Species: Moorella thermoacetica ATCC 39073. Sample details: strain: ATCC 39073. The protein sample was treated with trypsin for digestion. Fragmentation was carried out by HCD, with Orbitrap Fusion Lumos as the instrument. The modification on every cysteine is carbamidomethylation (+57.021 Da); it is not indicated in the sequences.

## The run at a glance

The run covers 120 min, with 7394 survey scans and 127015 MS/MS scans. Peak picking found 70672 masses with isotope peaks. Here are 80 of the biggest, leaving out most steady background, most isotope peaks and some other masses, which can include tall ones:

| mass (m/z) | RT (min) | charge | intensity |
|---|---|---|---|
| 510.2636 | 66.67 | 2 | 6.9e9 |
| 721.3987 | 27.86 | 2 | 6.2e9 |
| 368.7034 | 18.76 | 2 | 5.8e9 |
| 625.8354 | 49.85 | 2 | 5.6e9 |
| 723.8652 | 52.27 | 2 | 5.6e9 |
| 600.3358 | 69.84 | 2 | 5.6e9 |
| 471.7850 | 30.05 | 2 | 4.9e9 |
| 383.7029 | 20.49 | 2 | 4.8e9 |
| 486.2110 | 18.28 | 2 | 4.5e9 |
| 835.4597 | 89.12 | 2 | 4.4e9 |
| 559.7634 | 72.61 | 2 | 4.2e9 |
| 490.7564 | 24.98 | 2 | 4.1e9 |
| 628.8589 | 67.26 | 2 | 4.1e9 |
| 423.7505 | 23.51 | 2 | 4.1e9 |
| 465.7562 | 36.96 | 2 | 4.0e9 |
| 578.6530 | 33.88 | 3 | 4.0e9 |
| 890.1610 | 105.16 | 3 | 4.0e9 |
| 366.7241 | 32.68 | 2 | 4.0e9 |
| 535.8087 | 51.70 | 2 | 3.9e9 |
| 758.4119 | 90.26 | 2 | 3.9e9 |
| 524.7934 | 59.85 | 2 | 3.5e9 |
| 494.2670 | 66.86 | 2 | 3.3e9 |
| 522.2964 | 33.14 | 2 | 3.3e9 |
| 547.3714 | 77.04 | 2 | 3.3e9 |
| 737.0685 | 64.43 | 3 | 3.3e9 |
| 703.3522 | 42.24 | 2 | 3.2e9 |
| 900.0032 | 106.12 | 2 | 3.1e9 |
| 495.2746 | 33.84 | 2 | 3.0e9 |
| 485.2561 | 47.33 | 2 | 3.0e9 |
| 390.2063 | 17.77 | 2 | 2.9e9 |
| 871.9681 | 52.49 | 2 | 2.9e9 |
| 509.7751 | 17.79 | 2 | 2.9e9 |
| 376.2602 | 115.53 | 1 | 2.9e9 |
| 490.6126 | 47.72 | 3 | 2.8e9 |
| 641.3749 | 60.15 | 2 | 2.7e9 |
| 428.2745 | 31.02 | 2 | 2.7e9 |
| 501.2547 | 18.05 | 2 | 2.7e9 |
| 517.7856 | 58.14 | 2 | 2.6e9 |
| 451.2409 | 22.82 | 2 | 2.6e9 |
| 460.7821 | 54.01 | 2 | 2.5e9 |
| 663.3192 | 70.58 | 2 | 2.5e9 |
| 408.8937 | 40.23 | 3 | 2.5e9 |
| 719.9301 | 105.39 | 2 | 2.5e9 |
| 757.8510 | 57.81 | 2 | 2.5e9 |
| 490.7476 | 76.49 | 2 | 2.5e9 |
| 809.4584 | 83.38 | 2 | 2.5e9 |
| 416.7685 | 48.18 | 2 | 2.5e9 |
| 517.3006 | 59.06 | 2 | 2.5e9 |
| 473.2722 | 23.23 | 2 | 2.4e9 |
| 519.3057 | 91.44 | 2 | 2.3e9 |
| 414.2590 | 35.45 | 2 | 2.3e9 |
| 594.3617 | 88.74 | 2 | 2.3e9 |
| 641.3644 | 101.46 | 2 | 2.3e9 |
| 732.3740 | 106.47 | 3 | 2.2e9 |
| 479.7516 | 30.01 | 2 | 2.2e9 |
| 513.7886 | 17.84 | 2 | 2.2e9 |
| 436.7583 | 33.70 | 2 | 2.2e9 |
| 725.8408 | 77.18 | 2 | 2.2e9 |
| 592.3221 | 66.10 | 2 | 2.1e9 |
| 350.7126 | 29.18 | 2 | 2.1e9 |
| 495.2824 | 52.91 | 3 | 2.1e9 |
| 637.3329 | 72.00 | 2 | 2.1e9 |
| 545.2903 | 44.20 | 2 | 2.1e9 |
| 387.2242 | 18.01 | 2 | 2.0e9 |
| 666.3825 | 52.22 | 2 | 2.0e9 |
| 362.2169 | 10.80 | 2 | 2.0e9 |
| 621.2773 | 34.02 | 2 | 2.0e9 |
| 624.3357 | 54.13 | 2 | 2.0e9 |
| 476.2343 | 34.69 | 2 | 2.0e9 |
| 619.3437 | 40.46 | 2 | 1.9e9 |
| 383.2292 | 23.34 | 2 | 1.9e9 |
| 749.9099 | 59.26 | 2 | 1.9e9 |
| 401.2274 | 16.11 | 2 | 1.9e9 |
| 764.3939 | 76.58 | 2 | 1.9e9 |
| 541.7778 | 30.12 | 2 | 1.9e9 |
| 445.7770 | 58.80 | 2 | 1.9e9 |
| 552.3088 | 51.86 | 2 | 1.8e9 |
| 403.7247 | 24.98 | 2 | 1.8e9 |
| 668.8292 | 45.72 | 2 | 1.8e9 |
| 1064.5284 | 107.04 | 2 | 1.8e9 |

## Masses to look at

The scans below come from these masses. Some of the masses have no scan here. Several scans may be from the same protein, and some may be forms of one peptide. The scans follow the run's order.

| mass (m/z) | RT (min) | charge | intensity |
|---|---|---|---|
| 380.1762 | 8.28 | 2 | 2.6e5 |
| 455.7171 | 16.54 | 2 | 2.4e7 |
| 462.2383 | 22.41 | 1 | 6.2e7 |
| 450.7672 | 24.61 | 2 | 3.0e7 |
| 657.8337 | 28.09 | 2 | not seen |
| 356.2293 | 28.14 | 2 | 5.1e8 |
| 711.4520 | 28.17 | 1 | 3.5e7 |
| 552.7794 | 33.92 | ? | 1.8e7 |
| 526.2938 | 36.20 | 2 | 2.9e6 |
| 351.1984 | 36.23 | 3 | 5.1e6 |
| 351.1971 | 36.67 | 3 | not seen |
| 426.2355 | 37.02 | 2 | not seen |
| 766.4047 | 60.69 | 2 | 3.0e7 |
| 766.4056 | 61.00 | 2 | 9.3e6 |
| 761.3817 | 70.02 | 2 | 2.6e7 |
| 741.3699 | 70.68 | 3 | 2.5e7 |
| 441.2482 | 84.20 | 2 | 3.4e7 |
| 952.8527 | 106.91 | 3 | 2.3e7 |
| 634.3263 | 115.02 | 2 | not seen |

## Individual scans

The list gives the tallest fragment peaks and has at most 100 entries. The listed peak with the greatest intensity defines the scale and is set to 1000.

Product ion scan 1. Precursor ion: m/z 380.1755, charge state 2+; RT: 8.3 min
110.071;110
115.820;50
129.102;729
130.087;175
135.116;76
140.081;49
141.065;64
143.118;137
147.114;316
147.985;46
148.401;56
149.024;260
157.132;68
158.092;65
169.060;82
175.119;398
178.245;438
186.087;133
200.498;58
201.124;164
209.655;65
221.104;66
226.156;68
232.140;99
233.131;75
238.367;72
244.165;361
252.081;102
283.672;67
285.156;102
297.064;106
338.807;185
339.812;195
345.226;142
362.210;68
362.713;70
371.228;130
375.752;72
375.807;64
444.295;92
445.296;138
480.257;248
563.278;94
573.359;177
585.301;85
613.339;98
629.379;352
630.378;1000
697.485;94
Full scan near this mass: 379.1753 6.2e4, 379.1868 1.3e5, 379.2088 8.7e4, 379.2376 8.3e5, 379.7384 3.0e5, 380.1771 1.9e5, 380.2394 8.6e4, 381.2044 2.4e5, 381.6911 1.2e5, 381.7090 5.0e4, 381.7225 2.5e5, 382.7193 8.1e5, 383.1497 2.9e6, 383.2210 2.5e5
Annotation: -
Top hit: unidentified

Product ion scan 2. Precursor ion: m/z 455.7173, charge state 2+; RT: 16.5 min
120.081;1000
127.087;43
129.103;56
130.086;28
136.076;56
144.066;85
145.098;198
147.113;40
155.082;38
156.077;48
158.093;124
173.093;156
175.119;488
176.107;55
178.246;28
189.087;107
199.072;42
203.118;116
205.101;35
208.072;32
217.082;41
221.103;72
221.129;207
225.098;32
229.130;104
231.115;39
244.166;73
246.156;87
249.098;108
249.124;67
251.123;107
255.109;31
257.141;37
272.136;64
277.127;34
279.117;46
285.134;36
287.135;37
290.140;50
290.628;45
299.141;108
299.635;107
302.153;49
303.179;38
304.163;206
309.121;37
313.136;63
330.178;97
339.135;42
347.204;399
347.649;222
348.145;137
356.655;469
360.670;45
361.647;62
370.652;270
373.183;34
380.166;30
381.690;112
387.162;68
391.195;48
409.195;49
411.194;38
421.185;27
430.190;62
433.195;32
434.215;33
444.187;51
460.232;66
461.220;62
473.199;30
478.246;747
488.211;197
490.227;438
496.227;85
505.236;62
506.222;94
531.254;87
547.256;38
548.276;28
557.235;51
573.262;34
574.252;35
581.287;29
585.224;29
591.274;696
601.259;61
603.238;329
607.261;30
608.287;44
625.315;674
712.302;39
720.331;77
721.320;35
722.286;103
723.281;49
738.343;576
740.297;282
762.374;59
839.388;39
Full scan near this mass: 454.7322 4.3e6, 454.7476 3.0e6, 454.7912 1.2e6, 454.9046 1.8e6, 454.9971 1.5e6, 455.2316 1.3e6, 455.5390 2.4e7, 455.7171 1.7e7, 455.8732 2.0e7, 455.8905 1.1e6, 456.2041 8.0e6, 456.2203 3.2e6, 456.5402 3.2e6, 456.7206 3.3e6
Annotation: immonium F 120.08 | y(5) 591.27 | y(6) 738.34 | y(1) 175.12 | y(4) 490.23 | y(2) 304.16 | a(2) 145.10 | b(2) 173.09 | y(1)-NH3 158.09 | y(6)-H2O 720.33 | b(3)-H2O 302.15 | y(6)-H2O^2 360.67 | y(7) 839.39 | b(2)-H2O 155.08 | y(7)-H2O^2 411.19 | y(2)-NH3 287.14 | y(6)-NH3 721.32 | y(5)-NH3 574.25 | y(5)-H2O 573.26 | y(4)-NH3 473.20
Top hit: ATFTGEER
Posterior probability: 99%
Alternatives: n/a
From: Purine nucleoside phosphorylase (Moth_0856, Q2RK66)
Likely co-fragmented peptide: DTDRDHFMTAR (3+, m/z 455.54): b(2) 217.08 | y(2) 246.16 | y(3) 347.20 | y(4) 478.25 | b(4) 488.21 | b(5) 603.24 | y(5) 625.32 | b(6) 740.30 | y(6) 762.37

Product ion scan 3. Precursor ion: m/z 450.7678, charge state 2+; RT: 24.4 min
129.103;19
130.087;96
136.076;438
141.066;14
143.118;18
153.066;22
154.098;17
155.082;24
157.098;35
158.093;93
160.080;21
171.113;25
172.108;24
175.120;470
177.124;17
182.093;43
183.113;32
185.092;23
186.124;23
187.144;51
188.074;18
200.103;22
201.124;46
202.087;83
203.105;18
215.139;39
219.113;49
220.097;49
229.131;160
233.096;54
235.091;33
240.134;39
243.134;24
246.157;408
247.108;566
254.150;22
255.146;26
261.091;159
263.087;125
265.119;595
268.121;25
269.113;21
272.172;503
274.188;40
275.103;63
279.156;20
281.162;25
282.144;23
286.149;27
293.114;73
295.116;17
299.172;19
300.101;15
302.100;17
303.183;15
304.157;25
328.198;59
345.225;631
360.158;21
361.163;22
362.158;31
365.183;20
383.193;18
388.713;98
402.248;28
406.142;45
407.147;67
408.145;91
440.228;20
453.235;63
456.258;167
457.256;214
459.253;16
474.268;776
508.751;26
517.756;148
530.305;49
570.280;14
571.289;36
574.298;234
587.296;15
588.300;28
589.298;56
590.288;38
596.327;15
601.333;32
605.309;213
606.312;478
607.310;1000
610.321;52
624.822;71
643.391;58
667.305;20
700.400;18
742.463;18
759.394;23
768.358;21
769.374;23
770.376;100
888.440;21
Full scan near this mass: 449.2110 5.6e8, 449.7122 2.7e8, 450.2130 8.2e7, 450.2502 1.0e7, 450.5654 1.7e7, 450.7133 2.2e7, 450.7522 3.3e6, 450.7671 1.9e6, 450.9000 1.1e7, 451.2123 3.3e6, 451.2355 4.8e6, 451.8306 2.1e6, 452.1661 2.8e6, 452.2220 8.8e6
Annotation: y(1) 175.12 | y(2) 246.16 | y(2)-NH3 229.13 | y(1)-NH3 158.09 | y(6) 643.39 | y(5) 530.31 | b(3)-H2O 240.13 | y(4) 402.25 | y(3)-NH3 286.15 | y(7) 742.46 | y(3) 303.18 | b(2)-H2O 141.07
Top hit: GTVLQVGAR
Posterior probability: 90%
Alternatives: n/a
From: Purine nucleoside phosphorylase (Moth_0856, Q2RK66)

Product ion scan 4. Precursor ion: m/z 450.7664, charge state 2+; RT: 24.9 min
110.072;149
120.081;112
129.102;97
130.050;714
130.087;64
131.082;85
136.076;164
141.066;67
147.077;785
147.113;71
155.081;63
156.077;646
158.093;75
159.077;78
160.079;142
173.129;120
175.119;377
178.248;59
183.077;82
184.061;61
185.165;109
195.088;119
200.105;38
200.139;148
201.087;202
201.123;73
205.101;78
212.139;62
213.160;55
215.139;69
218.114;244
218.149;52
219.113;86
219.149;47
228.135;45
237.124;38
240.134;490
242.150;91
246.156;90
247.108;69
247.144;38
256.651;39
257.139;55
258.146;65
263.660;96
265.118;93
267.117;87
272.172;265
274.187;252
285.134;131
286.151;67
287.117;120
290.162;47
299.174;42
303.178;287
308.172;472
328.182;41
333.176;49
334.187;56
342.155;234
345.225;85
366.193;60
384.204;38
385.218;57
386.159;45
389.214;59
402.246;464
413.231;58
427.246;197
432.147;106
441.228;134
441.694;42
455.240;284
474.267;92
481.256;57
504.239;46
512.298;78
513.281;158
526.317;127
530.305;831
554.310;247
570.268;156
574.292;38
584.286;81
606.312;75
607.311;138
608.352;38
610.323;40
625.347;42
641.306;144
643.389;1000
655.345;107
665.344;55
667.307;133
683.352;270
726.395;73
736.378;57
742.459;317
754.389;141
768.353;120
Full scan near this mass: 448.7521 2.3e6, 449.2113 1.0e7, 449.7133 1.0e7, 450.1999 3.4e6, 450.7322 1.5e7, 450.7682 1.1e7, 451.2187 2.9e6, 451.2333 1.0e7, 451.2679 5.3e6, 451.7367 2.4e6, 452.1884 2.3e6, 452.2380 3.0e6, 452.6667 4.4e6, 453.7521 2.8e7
The same precursor as scan 3 and at about the same time. Recurring here: that scan's y(1), y(2), y(3), y(4), y(5), y(6) and y(7).
Annotation: y(6) 643.39 | y(5) 530.31 | b(3)-H2O 240.13 | y(4) 402.25 | y(1) 175.12 | y(7) 742.46 | y(3) 303.18 | y(5)-NH3 513.28 | y(2) 246.16 | a(2) 131.08 | b(2) 159.08 | y(1)-NH3 158.09 | b(2)-H2O 141.07 | y(3)-NH3 286.15 | b(3) 258.15 | y(4)-NH3 385.22 | int VGA 228.14
Top hit: GTVLQVGAR
Posterior probability: 99%
Alternatives: n/a
From: Purine nucleoside phosphorylase (Moth_0856, Q2RK66)

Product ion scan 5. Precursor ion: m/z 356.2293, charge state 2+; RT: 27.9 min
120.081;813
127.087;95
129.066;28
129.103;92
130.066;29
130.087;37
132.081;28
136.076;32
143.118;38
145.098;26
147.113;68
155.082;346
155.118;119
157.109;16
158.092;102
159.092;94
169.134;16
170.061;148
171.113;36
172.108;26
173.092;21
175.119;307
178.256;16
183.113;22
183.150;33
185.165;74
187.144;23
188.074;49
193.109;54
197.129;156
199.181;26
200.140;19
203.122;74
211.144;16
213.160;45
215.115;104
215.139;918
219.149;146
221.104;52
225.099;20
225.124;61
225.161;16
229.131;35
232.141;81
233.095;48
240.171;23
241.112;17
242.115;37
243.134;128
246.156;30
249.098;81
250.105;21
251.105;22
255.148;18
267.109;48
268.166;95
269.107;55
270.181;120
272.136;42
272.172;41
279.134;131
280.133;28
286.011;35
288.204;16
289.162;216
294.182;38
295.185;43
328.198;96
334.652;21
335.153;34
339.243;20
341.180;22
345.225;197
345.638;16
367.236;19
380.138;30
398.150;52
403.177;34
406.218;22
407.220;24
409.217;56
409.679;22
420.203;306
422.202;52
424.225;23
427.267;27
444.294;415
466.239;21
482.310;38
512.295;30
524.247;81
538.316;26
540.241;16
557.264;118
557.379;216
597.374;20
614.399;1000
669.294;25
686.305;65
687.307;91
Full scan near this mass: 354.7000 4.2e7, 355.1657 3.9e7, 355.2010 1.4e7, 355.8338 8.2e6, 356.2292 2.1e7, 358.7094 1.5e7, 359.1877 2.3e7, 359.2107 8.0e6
Annotation: y(6) 614.40 | y(4) 444.29 | b(2) 155.08 | y(1) 175.12 | y(5) 557.38 | y(3) 345.23 | int GIV 270.18 | y(2)-NH3 215.12 | y(1)-NH3 158.09 | y(3)-NH3 328.20 | a(2) 127.09 | b(3) 268.17 | y(2) 232.14 | y(4)-NH3 427.27 | a(3) 240.17 | y(6)-NH3 597.37 | b(4) 367.24 | y(1)-H2O 157.11
Top hit: PGIVIGR
Posterior probability: 90%
Alternatives: n/a
From: Small ribosomal subunit protein uS3 (rpsC, Q2RFQ3)
Likely co-fragmented peptide: FVMEHMGGR (3+, m/z 355.17): y(3) 289.16 | y(4) 420.20 | y(5) 557.26 | y(6) 686.31

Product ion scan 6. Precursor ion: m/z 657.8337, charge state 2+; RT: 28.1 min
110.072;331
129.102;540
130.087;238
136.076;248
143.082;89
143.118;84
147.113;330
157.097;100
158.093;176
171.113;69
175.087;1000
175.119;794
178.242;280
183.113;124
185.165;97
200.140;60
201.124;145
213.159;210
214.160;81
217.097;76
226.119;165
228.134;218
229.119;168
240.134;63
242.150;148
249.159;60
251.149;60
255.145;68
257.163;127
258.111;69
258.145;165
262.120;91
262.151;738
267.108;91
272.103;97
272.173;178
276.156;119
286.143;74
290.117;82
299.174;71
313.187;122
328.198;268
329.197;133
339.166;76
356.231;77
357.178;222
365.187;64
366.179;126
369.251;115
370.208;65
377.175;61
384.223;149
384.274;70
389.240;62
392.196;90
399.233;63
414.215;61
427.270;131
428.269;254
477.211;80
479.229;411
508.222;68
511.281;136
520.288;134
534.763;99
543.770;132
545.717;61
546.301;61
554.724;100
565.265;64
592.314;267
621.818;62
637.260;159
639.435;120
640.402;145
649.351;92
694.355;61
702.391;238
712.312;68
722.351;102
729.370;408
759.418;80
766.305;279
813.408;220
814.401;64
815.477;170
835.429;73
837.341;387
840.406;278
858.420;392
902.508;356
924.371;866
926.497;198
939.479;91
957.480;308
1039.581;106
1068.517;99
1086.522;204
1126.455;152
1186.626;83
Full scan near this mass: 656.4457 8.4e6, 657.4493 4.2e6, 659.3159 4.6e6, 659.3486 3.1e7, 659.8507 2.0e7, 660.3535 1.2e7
Annotation: -
Top hit: no peptide assigned

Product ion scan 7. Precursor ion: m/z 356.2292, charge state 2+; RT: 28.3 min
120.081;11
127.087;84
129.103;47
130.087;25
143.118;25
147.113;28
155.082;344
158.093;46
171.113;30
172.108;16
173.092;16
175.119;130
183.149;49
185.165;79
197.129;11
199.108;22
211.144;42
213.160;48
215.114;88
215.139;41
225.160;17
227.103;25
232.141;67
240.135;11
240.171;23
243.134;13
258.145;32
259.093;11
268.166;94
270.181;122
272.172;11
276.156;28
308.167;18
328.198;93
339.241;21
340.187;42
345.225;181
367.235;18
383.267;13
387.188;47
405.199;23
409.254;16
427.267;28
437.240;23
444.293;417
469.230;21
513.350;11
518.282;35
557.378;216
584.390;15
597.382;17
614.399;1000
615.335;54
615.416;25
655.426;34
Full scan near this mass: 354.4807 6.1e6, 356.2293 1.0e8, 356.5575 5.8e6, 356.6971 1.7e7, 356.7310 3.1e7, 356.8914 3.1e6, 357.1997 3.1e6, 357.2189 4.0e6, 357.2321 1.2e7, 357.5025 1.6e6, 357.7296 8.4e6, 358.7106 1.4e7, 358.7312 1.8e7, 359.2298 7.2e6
The same precursor as scan 5 and at about the same time. The peaks in common include that scan's b(3), b(4), y(1), y(2), y(3), y(4), y(5) and y(6).
Annotation: y(6) 614.40 | y(4) 444.29 | b(2) 155.08 | y(5) 557.38 | y(3) 345.23 | y(1) 175.12 | int GIV 270.18 | b(3) 268.17 | y(3)-NH3 328.20 | y(2)-NH3 215.11 | a(2) 127.09 | int IV-CO 185.17 | y(2) 232.14 | int IV 213.16 | y(1)-NH3 158.09 | int GI 171.11 | y(4)-NH3 427.27 | int GI-CO 143.12 | a(3) 240.17 | a(4) 339.24 | b(4) 367.24 | int GIVI 383.27
Top hit: PGIVIGR
Posterior probability: 90%
Alternatives: n/a
From: Small ribosomal subunit protein uS3 (rpsC, Q2RFQ3)

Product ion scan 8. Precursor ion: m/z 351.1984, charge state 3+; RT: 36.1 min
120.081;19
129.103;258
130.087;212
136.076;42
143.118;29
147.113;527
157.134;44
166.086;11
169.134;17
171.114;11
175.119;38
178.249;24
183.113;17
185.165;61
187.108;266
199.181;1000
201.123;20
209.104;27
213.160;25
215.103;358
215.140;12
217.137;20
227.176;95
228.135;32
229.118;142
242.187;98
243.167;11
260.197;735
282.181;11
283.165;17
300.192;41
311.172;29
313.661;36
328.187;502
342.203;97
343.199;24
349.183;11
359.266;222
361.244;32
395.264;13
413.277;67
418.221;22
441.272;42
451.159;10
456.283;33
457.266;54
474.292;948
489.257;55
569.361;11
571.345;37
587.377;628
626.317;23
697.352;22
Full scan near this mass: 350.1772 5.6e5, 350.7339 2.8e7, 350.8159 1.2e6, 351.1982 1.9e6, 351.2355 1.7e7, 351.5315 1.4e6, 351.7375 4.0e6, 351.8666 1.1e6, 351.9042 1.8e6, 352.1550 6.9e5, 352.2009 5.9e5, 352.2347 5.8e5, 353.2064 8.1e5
Annotation: y(4) 489.26 | a(2) 157.13 | y(1) 175.12 | y(5)^2 313.66 | y(5) 626.32 | y(6) 697.35 | y(3) 418.22 | y(6)^2 349.18
Top hit: ALGLAHAGWR
Posterior probability: 90%
Alternatives: n/a
From: Purine nucleoside phosphorylase (Moth_0856, Q2RK66)

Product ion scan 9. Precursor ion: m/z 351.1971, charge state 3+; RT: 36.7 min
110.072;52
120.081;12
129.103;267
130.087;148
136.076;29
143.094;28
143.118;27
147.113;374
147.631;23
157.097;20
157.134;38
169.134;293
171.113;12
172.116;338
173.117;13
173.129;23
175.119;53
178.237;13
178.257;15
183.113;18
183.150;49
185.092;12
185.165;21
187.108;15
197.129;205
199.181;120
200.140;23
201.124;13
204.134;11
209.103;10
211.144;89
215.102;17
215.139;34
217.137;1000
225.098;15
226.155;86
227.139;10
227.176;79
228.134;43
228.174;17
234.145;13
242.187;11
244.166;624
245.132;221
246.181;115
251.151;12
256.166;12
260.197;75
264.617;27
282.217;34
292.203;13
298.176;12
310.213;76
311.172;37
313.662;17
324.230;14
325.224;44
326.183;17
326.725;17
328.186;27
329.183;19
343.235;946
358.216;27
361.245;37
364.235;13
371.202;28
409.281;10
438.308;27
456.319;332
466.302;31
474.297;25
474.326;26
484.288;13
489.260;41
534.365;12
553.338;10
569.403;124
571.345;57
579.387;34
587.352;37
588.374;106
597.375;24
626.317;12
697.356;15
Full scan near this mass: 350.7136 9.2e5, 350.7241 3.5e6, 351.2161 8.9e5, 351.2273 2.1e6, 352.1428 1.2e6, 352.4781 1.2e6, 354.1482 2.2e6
Same precursor as scan 8. Recurring here: that scan's y(1), y(4), y(5), y(5)^2 and y(6).
Annotation: y(4)^2 245.13 | y(1) 175.12 | immonium H 110.07 | y(4) 489.26 | a(2) 157.13 | y(5)^2 313.66 | y(6) 697.36 | y(5) 626.32
Top hit: ALGLAHAGWR
Posterior probability: 85%
Alternatives: n/a
From: Purine nucleoside phosphorylase (Moth_0856, Q2RK66)

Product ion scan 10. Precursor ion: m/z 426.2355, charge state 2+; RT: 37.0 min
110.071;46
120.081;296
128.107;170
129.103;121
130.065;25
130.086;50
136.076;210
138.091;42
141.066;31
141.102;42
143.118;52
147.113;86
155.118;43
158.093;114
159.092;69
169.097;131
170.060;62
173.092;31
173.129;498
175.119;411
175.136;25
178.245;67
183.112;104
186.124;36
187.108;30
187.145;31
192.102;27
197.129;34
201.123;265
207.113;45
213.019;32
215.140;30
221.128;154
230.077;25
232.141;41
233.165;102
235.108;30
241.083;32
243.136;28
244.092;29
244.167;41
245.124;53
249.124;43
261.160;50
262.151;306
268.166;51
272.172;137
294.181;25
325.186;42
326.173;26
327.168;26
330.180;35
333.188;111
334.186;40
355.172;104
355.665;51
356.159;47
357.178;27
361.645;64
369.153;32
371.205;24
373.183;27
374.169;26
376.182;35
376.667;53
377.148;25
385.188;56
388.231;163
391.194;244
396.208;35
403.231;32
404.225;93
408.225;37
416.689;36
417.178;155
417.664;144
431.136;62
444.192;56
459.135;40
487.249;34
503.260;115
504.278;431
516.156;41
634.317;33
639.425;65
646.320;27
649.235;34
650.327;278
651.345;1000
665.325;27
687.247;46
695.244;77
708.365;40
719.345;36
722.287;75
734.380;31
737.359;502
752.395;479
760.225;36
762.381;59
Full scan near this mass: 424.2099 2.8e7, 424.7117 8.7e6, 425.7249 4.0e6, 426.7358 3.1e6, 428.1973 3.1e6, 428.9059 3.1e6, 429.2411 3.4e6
Annotation: y(5) 651.35 | a(2) 173.13 | y(6) 752.40 | y(4) 504.28 | y(1) 175.12 | y(2) 262.15 | immonium F 120.08 | b(2) 201.12 | y(3) 391.19 | int TF-CO 221.13 | y(1)-NH3 158.09 | b(2)-H2O 183.11 | int FL-CO 233.17 | y(2)-NH3 245.12 | int FL 261.16 | int TF 249.12 | b(3)-H2O 330.18 | y(4)-NH3 487.25 | y(5)-NH3 634.32 | y(6)-H2O 734.38 | int LE-CO 215.14 | int LE 243.14 | y(3)-H2O 373.18 | y(3)-NH3 374.17
Top hit: VTFLESR
Posterior probability: 99%
Alternatives: n/a
From: Purine nucleoside phosphorylase (Moth_0856, Q2RK66)

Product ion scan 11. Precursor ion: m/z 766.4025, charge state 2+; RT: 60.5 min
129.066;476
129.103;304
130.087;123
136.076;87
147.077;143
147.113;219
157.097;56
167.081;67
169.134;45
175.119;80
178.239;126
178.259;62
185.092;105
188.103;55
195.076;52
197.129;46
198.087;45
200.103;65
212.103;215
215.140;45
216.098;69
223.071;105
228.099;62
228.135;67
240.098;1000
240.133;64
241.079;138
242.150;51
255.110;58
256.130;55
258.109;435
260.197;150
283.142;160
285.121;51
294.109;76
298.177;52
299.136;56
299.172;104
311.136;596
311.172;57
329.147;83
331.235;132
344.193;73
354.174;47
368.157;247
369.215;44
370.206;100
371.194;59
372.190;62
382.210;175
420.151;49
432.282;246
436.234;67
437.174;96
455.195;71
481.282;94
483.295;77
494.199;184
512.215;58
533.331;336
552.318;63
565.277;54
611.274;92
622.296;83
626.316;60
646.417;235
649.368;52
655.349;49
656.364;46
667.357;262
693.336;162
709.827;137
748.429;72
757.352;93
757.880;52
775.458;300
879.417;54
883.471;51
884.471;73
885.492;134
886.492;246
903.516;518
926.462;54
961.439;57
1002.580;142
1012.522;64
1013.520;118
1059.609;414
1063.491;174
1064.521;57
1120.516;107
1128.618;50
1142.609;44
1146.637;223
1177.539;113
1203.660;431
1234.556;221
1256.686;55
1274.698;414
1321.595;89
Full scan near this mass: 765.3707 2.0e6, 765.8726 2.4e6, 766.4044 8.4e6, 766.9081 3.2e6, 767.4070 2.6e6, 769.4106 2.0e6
Annotation: b(2)-H2O 240.10 | b(3)-H2O 311.14 | y(8) 903.52 | int AG 129.07 | b(2) 258.11 | y(12) 1203.66 | y(13) 1274.70 | y(10) 1059.61 | y(5) 533.33 | y(1)-H2O 129.10 | y(7) 775.46 | b(4)-H2O 368.16 | y(8)-NH3 886.49 | y(4) 432.28 | y(6) 646.42 | y(11) 1146.64 | y(1) 147.11 | y(2) 260.20 | y(9) 1002.58 | y(3) 331.24 | y(1)-NH3 130.09 | b(8) 757.35 | b(7)-H2O 611.27 | b(3) 329.15 | int AGS 216.10 | int VQ 228.14 | int QA 200.10 | int SGVQ 372.19 | int QEL 371.19 | b(6)-H2O 512.22 | int GV 157.10 | y(13)-H2O 1256.69 | y(11)-H2O 1128.62 | int LT-H2O 197.13 | int AGS-H2O 198.09 | int LT 215.14
Top hit: EQAGSGVQELTTALK
Posterior probability: 99%
Alternatives: n/a
From: Purine nucleoside phosphorylase (Moth_0856, Q2RK66)
Likely co-fragmented peptide: GGPSGGGPSWAGEFGGR (2+, m/z 766.85): y(1) 175.12 | b(3) 212.10 | b(4) 299.14 | y(4) 436.23 | y(5) 565.28 | y(6) 622.30 | y(7) 693.34 | y(8) 879.42 | y(10) 1063.49 | y(11) 1120.52 | y(12) 1177.54 | y(13) 1234.56 | y(14) 1321.60

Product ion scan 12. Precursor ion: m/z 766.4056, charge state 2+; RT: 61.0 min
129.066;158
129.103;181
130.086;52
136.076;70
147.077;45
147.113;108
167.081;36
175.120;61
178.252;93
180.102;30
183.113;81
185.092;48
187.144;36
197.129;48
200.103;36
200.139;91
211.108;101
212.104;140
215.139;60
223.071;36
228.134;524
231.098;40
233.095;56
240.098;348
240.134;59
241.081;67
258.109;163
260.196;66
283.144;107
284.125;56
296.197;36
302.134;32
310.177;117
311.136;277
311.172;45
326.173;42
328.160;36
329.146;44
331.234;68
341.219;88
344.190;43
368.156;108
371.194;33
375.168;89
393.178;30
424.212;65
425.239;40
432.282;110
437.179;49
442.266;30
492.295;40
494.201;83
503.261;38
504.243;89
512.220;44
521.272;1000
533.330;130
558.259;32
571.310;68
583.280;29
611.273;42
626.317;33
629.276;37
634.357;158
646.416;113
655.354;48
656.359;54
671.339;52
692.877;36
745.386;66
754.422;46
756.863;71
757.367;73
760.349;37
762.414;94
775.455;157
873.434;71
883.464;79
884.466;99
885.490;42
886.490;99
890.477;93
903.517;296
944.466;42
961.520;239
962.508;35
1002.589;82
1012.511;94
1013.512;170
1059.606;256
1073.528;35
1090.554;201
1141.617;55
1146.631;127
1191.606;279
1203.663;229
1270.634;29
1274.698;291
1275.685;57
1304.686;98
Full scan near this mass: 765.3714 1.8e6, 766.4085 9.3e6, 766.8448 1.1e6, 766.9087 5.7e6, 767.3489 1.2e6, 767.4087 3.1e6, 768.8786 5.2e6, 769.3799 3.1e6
The same precursor as scan 11 and at about the same time. Shared peaks include scan 11's y(6), y(7), y(8), y(9), y(10), y(11), y(12) and y(13).
Annotation: b(2)-H2O 240.10 | y(8) 903.52 | y(13) 1274.70 | b(3)-H2O 311.14 | y(10) 1059.61 | y(12) 1203.66 | y(1)-H2O 129.10 | b(2) 258.11 | y(7) 775.46 | y(5) 533.33 | y(11) 1146.63 | y(6) 646.42 | y(4) 432.28 | b(4)-H2O 368.16 | y(1) 147.11 | y(8)-NH3 886.49 | y(9) 1002.59 | y(3) 331.23 | b(2)-NH3 241.08 | y(2) 260.20 | y(1)-NH3 130.09 | b(3) 329.15 | y(14)-H2O^2 692.88 | int QEL 371.19
Top hit: EQAGSGVQELTTALK
Posterior probability: 99%
Alternatives: n/a
From: Purine nucleoside phosphorylase (Moth_0856, Q2RK66)

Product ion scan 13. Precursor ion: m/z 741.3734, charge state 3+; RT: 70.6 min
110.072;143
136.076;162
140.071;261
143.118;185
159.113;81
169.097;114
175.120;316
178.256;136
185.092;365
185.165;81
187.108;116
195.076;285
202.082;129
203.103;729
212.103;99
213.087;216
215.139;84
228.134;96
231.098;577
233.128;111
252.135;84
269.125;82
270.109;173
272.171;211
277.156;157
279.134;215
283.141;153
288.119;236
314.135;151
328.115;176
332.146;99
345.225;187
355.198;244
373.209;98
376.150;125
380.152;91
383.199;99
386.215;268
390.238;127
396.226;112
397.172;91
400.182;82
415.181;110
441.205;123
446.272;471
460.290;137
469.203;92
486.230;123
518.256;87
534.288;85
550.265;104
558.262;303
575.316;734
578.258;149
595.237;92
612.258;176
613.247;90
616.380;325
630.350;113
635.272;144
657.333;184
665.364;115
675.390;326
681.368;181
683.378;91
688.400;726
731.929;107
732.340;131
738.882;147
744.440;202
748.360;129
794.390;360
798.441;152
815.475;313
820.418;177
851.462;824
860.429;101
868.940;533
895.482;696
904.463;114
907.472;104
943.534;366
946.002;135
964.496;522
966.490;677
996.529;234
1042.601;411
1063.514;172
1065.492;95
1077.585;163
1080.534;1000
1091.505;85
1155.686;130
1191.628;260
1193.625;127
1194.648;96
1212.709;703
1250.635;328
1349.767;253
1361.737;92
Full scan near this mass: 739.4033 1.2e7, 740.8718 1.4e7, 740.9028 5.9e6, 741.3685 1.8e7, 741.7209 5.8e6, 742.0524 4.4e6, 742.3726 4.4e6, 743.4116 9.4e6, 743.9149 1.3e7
Annotation: y(16)^2 868.94 | y(9) 964.50 | y(7) 794.39 | y(1) 175.12 | y(5) 558.26 | y(3) 386.22 | y(11) 1191.63 | y(2) 272.17 | y(6) 657.33 | y(13)^2 681.37 | y(15)^2 820.42 | y(10) 1077.59 | immonium Y 136.08 | b(4)-H2O 283.14 | y(14)^2 738.88 | immonium H 110.07 | int PYD 376.15 | b(6) 486.23 | y(17)^2 904.46 | y(8) 907.47 | y(16)-NH3^2 860.43 | b(6)-NH3 469.20 | y(13) 1361.74 | int DGLN 400.18
Top hit: GGVSNAPYDGLNLGLHVGDNPR
Posterior probability: 99%
Alternatives: n/a
From: Purine nucleoside phosphorylase (Moth_0856, Q2RK66)
Likely co-fragmented peptide: TETTPDDIHGIVQAQGVLTAR (3+, m/z 741.38): b(2) 231.10 | b(3) 332.15 | y(4) 460.29 | y(6) 616.38 | y(7) 744.44 | y(8) 815.48 | y(9) 943.53 | y(10) 1042.60 | y(11) 1155.69 | y(12) 1212.71 | y(13) 1349.77

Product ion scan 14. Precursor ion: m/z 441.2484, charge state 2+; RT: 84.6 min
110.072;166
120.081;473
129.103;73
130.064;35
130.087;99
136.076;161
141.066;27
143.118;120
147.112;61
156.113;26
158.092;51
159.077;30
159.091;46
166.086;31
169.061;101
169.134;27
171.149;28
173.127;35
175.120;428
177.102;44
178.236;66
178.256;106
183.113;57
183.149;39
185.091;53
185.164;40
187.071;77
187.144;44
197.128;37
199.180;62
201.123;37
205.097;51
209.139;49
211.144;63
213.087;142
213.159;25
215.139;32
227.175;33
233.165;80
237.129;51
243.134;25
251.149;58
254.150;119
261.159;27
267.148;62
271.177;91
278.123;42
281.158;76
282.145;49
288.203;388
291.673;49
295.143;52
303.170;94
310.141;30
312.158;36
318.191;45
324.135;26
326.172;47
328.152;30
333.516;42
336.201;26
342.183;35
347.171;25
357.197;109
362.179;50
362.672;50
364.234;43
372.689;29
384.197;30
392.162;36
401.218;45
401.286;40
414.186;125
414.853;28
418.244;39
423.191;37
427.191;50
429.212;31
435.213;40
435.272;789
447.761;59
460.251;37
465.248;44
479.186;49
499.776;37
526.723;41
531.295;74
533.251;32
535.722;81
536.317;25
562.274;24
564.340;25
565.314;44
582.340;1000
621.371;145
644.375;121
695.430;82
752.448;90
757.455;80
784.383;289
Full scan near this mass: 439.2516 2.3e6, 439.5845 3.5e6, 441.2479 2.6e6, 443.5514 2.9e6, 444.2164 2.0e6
Annotation: y(4) 582.34 | y(3) 435.27 | immonium F 120.08 | y(1) 175.12 | y(2) 288.20 | b(2)-H2O 169.06 | y(2)-NH3 271.18 | y(6) 752.45 | y(5) 695.43 | int IF-CO 233.17 | b(2) 187.07 | int FF-CO 267.15 | int FF 295.14 | y(1)-NH3 158.09 | y(4)^2 291.67 | b(3)-H2O 282.15 | y(4)-NH3 565.31 | int GIFF 465.25 | y(3)-NH3 418.24 | b(4)-H2O 429.21 | a(2) 159.08 | int IF 261.16
Top hit: EGIFFLR
Posterior probability: 99%
Alternatives: n/a
From: Purine nucleoside phosphorylase (Moth_0856, Q2RK66)

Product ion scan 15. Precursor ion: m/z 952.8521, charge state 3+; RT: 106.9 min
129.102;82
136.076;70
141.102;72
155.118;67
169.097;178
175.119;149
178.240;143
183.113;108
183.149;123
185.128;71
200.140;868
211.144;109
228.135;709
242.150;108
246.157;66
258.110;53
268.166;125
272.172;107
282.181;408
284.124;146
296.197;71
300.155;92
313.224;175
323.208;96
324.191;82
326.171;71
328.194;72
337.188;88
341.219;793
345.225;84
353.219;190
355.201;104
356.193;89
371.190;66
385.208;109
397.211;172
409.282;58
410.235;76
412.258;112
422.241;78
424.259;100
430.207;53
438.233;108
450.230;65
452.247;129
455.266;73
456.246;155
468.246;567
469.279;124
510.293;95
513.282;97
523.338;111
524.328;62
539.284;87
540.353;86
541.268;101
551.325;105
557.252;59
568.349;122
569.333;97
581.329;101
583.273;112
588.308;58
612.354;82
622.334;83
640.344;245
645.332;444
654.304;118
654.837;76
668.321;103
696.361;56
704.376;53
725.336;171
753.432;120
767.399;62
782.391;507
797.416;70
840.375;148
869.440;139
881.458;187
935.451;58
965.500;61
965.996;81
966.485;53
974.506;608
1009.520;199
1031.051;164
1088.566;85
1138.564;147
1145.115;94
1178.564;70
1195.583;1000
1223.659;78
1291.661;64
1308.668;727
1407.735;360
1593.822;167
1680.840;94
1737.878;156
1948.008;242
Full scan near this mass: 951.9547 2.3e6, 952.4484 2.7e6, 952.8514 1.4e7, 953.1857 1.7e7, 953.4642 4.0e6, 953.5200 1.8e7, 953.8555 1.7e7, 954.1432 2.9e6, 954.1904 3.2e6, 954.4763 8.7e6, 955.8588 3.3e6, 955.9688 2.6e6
Annotation: y(11) 1195.58 | a(2) 200.14 | b(3) 341.22 | y(12) 1308.67 | b(2) 228.14 | y(18)^2 974.51 | y(7) 782.39 | y(6) 645.33 | y(13) 1407.74 | int PLGSWV 640.34 | y(18) 1948.01 | y(9) 1009.52 | y(8) 881.46 | a(3) 313.22 | y(14) 1593.82 | y(19)^2 1031.05 | y(16) 1737.88 | y(1) 175.12 | y(10) 1138.56 | y(16)^2 869.44 | b(5)-NH3 452.25 | int PLG 268.17 | b(5) 469.28 | int LP-CO 183.15 | b(6) 568.35 | b(4) 412.26 | int GVLD 385.21 | int LP 211.14 | int LAG 242.15 | b(6)-NH3 551.33 | int PLGS 355.20 | b(3)-H2O 323.21 | y(21)^2 1145.12 | y(15) 1680.84 | int IGE 300.16 | a(6) 540.35 | y(20)^2 1088.57 | y(3) 345.23 | b(3)-NH3 324.19 | y(18)-NH3^2 966.00 | y(12)^2 654.84 | int LA 185.13 | int DLP 326.17 | y(11)-NH3 1178.56 | y(14)^2 797.42 | y(2) 246.16 | y(18)-H2O^2 965.50 | y(5) 588.31 | int EQ 258.11 | int GSWV 430.21 | y(13)^2 704.38
Top hit: NLLAGVLDLPLGSWVIGEQVHGNEVAR
Posterior probability: 99%
Alternatives: n/a
From: Purine nucleoside phosphorylase (Moth_0856, Q2RK66)

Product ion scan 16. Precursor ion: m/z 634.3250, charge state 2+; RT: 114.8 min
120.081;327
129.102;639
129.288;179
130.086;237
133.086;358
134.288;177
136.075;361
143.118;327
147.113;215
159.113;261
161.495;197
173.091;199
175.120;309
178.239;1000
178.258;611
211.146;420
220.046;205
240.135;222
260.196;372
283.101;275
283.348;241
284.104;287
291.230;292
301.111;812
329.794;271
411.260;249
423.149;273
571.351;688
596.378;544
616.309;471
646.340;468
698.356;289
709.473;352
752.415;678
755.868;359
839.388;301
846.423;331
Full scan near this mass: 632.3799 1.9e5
Annotation: -
Top hit: not identified

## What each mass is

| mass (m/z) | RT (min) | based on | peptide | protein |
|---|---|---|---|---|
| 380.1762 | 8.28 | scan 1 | unknown | - |
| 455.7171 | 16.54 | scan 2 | ATFTGEER | Purine nucleoside phosphorylase (Q2RK66) |
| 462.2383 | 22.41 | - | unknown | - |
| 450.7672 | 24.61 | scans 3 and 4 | GTVLQVGAR | Purine nucleoside phosphorylase (Q2RK66) |
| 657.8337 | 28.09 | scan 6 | unknown | - |
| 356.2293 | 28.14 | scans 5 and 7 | PGIVIGR | rpsC |
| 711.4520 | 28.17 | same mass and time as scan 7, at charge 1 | PGIVIGR | rpsC |
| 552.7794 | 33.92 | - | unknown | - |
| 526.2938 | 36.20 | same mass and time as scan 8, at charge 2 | ALGLAHAGWR | Purine nucleoside phosphorylase (Q2RK66) |
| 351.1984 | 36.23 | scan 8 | ALGLAHAGWR | Purine nucleoside phosphorylase (Q2RK66) |
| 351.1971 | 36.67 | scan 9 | ALGLAHAGWR | Purine nucleoside phosphorylase (Q2RK66) |
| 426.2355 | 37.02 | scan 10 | VTFLESR | Purine nucleoside phosphorylase (Q2RK66) |
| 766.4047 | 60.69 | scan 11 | EQAGSGVQELTTALK | Purine nucleoside phosphorylase (Q2RK66) |
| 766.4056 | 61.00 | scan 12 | EQAGSGVQELTTALK | Purine nucleoside phosphorylase (Q2RK66) |
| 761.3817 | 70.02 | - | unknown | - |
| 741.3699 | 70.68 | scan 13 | GGVSNAPYDGLNLGLHVGDNPR | Purine nucleoside phosphorylase (Q2RK66) |
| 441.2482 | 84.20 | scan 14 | EGIFFLR | Purine nucleoside phosphorylase (Q2RK66) |
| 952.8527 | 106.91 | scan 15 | NLLAGVLDLPLGSWVIGEQVHGNEVAR | Purine nucleoside phosphorylase (Q2RK66) |
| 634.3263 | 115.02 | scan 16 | unknown | - |

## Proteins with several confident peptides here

- Scans 2, 3, 4, 8, 9, 10, 11, 12, 13, 14 and 15: 8 peptides of Purine nucleoside phosphorylase (Moth_0856, Q2RK66). These scans cover residues 2-23, 35-56, 63-89, 93-107 and 140-158 of its 275 residues.